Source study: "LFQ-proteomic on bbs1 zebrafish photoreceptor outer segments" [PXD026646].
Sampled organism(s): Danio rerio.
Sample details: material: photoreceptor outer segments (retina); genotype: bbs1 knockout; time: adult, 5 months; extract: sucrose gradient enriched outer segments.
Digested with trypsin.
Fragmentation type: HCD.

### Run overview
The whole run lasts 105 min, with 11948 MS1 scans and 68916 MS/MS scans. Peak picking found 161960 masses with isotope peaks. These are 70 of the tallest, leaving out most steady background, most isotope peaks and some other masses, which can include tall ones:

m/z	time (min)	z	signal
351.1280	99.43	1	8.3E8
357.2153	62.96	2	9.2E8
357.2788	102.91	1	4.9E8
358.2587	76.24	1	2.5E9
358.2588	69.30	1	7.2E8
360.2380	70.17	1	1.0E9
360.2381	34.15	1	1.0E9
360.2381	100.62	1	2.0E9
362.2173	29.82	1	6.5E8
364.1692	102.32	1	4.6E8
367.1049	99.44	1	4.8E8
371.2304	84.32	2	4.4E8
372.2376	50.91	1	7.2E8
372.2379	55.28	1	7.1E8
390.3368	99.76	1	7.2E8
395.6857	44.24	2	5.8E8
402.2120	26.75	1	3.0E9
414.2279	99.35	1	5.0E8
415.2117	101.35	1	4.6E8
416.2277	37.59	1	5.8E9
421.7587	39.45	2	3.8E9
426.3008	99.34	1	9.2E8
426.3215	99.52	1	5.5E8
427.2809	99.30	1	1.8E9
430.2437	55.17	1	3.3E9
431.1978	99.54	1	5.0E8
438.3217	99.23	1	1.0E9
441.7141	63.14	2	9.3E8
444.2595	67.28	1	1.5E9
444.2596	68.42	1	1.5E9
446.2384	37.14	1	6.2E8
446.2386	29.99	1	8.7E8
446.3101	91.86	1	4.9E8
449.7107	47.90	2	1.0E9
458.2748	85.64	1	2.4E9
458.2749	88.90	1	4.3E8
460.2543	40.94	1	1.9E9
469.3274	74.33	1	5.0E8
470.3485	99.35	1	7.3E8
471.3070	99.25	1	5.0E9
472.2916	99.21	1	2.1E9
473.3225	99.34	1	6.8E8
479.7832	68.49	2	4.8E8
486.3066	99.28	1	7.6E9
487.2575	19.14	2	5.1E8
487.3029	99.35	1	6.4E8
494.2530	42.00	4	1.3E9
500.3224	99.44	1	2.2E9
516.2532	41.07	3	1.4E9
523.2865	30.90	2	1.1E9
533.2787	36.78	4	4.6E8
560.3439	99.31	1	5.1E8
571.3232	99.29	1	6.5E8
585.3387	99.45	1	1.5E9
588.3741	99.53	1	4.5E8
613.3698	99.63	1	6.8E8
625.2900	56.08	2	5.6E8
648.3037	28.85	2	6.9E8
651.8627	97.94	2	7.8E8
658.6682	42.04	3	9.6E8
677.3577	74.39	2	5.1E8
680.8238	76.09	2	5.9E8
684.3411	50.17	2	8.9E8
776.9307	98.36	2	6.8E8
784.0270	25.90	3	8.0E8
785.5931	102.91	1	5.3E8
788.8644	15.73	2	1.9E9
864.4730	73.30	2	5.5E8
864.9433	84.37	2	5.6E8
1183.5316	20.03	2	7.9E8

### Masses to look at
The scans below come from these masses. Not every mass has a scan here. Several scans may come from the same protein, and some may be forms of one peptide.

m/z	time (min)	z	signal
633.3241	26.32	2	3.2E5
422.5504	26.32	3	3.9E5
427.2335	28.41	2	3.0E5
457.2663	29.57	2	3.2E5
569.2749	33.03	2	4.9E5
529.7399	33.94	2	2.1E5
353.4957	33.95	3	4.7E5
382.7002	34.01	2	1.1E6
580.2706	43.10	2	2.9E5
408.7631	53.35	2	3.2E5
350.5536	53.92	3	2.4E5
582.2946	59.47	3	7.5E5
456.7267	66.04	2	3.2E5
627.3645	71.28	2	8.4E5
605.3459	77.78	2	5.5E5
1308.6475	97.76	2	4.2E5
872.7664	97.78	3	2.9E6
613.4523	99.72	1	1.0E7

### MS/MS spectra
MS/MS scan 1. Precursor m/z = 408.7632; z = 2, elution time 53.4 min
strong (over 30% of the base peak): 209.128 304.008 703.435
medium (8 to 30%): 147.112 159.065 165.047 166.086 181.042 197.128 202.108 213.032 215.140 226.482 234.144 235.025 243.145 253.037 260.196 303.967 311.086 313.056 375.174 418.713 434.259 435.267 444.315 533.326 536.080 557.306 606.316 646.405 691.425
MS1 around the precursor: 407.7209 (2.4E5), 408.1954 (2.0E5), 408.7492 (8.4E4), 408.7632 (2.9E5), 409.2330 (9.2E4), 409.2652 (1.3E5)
Proposed peptides:
1. IGLVSISK | secure
Marked peaks: 147.112 y1; 234.144 y2; 434.259 y4; 533.326 y5; 646.405 y6; 703.435 y7

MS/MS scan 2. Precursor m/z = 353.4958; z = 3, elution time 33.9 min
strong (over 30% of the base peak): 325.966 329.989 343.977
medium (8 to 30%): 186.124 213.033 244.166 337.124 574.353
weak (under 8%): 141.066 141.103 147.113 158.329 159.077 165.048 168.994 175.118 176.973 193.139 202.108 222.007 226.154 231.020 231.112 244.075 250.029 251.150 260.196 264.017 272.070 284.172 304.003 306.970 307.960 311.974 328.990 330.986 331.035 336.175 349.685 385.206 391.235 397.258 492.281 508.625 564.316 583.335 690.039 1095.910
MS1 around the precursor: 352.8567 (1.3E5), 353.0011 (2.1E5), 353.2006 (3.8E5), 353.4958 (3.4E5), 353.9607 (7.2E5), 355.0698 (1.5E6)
Proposed peptides:
1. EC(cam)ADWLHK | probable
Marked peaks: 147.113 y1; 284.172 y2; 397.258 y3; 583.335 y4; 349.685 y5++; 385.206 y6++; 272.070 b2-H2O

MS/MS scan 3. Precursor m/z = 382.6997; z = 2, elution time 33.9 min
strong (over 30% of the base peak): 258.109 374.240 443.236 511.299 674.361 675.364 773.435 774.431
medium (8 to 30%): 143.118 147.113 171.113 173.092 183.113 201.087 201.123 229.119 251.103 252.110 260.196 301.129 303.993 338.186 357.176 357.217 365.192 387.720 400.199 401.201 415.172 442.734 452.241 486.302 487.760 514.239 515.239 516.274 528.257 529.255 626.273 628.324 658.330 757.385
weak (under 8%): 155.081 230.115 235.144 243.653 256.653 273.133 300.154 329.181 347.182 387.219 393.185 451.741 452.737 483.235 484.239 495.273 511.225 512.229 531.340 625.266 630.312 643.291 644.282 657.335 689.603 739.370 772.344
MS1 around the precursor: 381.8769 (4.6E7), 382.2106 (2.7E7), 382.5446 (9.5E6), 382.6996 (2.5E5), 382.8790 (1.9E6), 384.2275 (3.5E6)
Proposed peptides: no peptide assigned

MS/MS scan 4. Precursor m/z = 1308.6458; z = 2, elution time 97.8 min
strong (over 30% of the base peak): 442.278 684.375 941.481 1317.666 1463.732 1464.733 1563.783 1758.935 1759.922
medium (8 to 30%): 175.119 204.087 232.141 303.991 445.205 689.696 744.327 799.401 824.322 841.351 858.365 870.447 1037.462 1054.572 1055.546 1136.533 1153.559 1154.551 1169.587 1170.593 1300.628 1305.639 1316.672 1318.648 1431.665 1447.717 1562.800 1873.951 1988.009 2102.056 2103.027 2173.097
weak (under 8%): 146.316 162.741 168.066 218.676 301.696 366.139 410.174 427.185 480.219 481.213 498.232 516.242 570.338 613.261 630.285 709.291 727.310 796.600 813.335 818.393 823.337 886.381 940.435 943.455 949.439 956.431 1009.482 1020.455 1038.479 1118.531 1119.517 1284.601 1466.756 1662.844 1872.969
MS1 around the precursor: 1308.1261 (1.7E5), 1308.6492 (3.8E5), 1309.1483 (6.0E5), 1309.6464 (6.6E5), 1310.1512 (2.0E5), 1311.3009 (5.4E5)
Proposed peptides:
1. STGAQANNNPVVFFDIAADNQPLGR | secure
Marked peaks: 175.119 y1; 232.141 y2; 442.278 y4; 570.338 y5; 684.375 y6; 799.401 y7; 870.447 y8; 941.481 y9; 1054.572 y10; 1169.587 y11; 1316.672 y12; 1463.732 y13; 1562.800 y14; 1758.935 y16; 1872.969 y17; 445.205 b5; 516.242 b6; 630.285 b7; 744.327 b8; 858.365 b9; 1153.559 b12; 1300.628 b13; 1447.717 b14; 498.232 b6-H2O; 613.261 b7-NH3; 727.310 b8-NH3; 841.351 b9-NH3; 1037.462 b11-NH3; 1136.533 b12-NH3; 410.174 int(FFD); 1170.593 y11 13C; 1317.666 y12 13C; 1464.733 y13 13C

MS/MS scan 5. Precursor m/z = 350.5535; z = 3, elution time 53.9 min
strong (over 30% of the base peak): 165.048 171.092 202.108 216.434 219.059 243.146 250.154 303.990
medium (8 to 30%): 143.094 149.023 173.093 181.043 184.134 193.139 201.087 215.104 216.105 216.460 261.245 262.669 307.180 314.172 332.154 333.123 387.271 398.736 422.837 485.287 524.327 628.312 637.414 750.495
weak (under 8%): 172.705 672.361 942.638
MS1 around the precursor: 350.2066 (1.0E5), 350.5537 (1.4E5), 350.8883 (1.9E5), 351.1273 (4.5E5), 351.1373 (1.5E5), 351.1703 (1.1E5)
Proposed peptides:
1. VAEIIHVIR | probable
Marked peaks: 387.271 y3; 524.327 y4; 262.669 y4++; 637.414 y5; 750.495 y6

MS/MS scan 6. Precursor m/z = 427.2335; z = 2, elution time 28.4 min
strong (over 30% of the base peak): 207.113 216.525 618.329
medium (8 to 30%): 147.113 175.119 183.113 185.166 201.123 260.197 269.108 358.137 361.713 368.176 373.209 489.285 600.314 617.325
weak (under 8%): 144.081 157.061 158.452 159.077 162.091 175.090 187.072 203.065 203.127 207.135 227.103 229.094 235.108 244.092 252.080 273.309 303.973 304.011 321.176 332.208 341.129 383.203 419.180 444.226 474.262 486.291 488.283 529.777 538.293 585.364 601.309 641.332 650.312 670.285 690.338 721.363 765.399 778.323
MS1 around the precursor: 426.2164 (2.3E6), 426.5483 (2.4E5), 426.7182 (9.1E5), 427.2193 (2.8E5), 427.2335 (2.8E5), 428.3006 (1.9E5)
Proposed peptides:
1. MHVLPEK | secure
Marked peaks: 147.113 y1; 373.209 y3; 486.291 y4; 585.364 y5; 361.713 y6++; 269.108 b2; 368.176 b3

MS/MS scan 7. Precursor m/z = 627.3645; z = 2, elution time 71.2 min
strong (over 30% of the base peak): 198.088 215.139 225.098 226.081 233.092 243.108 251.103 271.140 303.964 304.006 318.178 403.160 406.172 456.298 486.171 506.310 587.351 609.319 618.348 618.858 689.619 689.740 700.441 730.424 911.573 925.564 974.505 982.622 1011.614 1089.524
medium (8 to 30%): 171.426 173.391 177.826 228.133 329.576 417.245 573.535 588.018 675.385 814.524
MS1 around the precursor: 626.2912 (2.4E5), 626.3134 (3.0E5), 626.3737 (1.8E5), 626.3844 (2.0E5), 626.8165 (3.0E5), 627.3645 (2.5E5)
Proposed peptides:
1. QNPTLLGIVNGK | probable
Marked peaks: 318.178 y3; 417.245 y4; 587.351 y6; 700.441 y7; 1011.614 y10; 506.310 y10++; 243.108 b2; 225.098 b2-H2O; 226.081 b2-NH3; 618.348 prec-H2O++; 618.858 prec-NH3++; 271.140 int(VNG)

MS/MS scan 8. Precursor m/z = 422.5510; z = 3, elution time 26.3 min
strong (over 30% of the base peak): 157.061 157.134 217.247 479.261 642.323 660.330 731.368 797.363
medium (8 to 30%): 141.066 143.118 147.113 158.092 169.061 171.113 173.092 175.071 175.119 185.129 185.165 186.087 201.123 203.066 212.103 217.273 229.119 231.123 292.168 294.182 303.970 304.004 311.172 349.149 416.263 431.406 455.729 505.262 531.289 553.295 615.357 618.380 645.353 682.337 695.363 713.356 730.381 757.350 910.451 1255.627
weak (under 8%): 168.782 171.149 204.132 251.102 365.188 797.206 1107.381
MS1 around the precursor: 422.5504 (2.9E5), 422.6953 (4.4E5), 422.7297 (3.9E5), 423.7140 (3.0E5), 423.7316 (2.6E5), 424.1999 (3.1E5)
Proposed peptides:
1. ANAVIDEDYKK | secure
Marked peaks: 147.113 y1; 553.295 y4; 682.337 y5; 797.363 y6; 910.451 y7; 455.729 y7++; 505.262 y8++; 186.087 b2; 713.356 b7; 169.061 b2-NH3; 158.092 a2

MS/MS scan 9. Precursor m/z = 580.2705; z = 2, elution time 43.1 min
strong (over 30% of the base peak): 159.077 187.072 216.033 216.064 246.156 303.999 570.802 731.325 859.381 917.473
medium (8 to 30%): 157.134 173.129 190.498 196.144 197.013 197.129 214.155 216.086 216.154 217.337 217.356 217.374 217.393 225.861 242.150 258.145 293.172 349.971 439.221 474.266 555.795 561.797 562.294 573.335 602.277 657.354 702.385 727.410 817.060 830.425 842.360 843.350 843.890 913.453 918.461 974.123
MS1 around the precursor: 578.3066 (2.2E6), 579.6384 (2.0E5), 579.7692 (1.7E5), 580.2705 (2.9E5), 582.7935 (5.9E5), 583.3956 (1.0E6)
Proposed peptides:
1. DALQEYYEK at M+1 | secure
Marked peaks: 439.221 y3; 602.277 y4; 731.325 y5; 859.381 y6; 187.072 b2; 258.145 y2-H2O; 842.360 y6-NH3; 159.077 a2

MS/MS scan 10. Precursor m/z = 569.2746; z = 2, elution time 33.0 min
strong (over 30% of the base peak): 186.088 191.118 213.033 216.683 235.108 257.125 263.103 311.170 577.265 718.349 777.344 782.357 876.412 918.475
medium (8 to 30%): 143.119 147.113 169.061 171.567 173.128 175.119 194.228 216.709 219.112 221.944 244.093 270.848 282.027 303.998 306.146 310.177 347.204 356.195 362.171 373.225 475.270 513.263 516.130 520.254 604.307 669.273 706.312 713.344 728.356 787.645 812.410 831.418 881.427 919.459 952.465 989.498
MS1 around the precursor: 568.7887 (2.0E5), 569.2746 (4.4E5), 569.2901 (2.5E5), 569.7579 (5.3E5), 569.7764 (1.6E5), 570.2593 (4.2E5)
Compared with scan 8, the neutral mass is about 128.10 Da lighter. Recurring here: scan 8's b2, b7 and y1. Moved by the same mass: scan 8's y6 to 669.273 (y5 here), y7 to 782.357 (y6 here).
Proposed peptides:
1. ANAVIDEDYK | secure
Marked peaks: 147.113 y1; 310.177 y2; 669.273 y5; 782.357 y6; 881.427 y7; 952.465 y8; 186.088 b2; 257.125 b3; 356.195 b4; 713.344 b7; 169.061 b2-NH3
Looks chimeric with: FASLNEQATR, 2+, precursor 568.79. Ions: 175.119 y1; 219.112 b2; 306.146 b3; 347.204 y3; 604.307 y5; 718.349 y6; 989.498 y9

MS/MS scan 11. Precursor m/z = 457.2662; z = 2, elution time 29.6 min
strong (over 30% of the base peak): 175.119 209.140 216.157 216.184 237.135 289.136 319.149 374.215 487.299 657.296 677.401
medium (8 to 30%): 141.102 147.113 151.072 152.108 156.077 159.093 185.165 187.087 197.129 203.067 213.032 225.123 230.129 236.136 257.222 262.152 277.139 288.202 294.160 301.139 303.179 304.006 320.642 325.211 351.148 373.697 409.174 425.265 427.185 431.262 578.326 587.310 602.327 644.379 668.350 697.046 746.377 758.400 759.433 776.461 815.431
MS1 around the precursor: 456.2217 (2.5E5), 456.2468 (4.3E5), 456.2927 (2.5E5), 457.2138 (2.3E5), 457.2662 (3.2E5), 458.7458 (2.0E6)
Proposed peptides:
1. HVVFGQVK | secure
Marked peaks: 147.113 y1; 431.262 y4; 578.326 y5; 677.401 y6; 776.461 y7; 237.135 b2; 668.350 b6; 759.433 y7-NH3; 209.140 a2

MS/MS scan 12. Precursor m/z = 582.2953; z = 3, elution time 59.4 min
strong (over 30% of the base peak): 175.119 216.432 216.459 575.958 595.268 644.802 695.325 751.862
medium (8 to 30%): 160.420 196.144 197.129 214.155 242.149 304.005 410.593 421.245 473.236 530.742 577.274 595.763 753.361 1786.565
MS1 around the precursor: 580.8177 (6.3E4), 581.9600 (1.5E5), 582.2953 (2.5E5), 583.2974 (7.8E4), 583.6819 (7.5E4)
Proposed peptides:
1. QILTVEDRPDWTDR at M+1 | secure
Marked peaks: 175.119 y1; 577.274 y4; 473.236 y7++; 530.742 y8++; 595.268 y9++; 644.802 y10++; 695.325 y11++; 751.862 y12++; 242.149 b2; 214.155 a2; 575.958 prec-H2O+++

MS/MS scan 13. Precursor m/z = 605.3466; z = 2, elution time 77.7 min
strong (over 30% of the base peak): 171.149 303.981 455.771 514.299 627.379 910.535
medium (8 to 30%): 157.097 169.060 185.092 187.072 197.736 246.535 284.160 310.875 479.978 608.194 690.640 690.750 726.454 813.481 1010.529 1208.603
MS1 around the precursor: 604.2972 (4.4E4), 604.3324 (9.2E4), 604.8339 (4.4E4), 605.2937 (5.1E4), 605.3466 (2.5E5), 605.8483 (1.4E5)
Proposed peptides:
1. EGLPSVIPIER | secure
Marked peaks: 514.299 y4; 627.379 y5; 726.454 y6; 813.481 y7; 910.535 y8; 455.771 y8++; 187.072 b2; 169.060 b2-H2O; 157.097 int(PS-CO); 185.092 int(PS); 284.160 int(PSV)

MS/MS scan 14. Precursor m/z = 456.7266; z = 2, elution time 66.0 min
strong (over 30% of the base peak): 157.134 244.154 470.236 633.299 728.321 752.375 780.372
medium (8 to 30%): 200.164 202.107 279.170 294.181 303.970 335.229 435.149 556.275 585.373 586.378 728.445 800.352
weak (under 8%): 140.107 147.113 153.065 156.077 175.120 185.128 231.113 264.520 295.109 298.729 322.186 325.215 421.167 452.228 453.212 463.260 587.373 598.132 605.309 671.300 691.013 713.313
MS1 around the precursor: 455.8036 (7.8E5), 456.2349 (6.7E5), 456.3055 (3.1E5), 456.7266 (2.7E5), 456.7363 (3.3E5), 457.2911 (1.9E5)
Proposed peptides:
1. ALGDFDFK | secure
Marked peaks: 147.113 y1; 294.181 y2; 556.275 y4; 671.300 y5; 728.321 y6; 185.128 b2; 157.134 a2; 435.149 int(GDFD)

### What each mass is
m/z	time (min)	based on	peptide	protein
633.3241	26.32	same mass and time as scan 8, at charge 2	ANAVIDEDYKK	slc13a3
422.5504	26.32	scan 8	ANAVIDEDYKK	slc13a3
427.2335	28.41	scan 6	MHVLPEK	slc13a3
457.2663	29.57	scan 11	HVVFGQVK	a variant or close relative of ppifb
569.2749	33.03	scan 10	ANAVIDEDYK	slc13a3
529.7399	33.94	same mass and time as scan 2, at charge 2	EC(cam)ADWLHK	agpat3
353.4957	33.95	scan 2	EC(cam)ADWLHK	agpat3
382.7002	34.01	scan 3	unassigned	-
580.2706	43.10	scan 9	DALQEYYEK at M+1	agpat3
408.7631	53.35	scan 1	IGLVSISK	acot20
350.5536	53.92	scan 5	VAEIIHVIR	ppm1na
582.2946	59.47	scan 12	QILTVEDRPDWTDR at M+1	slc13a3
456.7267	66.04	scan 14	ALGDFDFK	ppm1na
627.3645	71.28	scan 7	QNPTLLGIVNGK	agpat3
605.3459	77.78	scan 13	EGLPSVIPIER	acot20
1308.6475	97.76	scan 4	STGAQANNNPVVFFDIAADNQPLGR	ppifb
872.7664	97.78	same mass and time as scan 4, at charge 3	STGAQANNNPVVFFDIAADNQPLGR	ppifb
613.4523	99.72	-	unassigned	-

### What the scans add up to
- Scans 1 and 13: 2 peptides of Acyl-CoA thioesterase 20 (acot20, Q5SPG8). These scans cover residues 244-251 and 321-331 of its 439 residues.
- Scans 2, 7 and 9: 3 peptides of 1-acyl-sn-glycerol-3-phosphate acyltransferase gamma isoform X1 (agpat3, A0AC58IBI8). These scans cover residues 236-247, 269-276 and 282-290 of its 377 residues.
- Scans 4 and 11: 2 peptides of Peptidyl-prolyl cis-trans isomerase (ppifb, Q3B738) or of its close relatives.
- Scans 5 and 14: 2 peptides of Protein phosphatase 1B (ppm1na, A0A8N1Z489). These scans cover residues 244-251 and 363-371 of its 433 residues.
- Scans 6, 8, 10 and 12: 4 peptides of Solute carrier family 13 member 3 (slc13a3, Q6NWY4). These scans cover residues 186-206 and 318-328 of its 596 residues.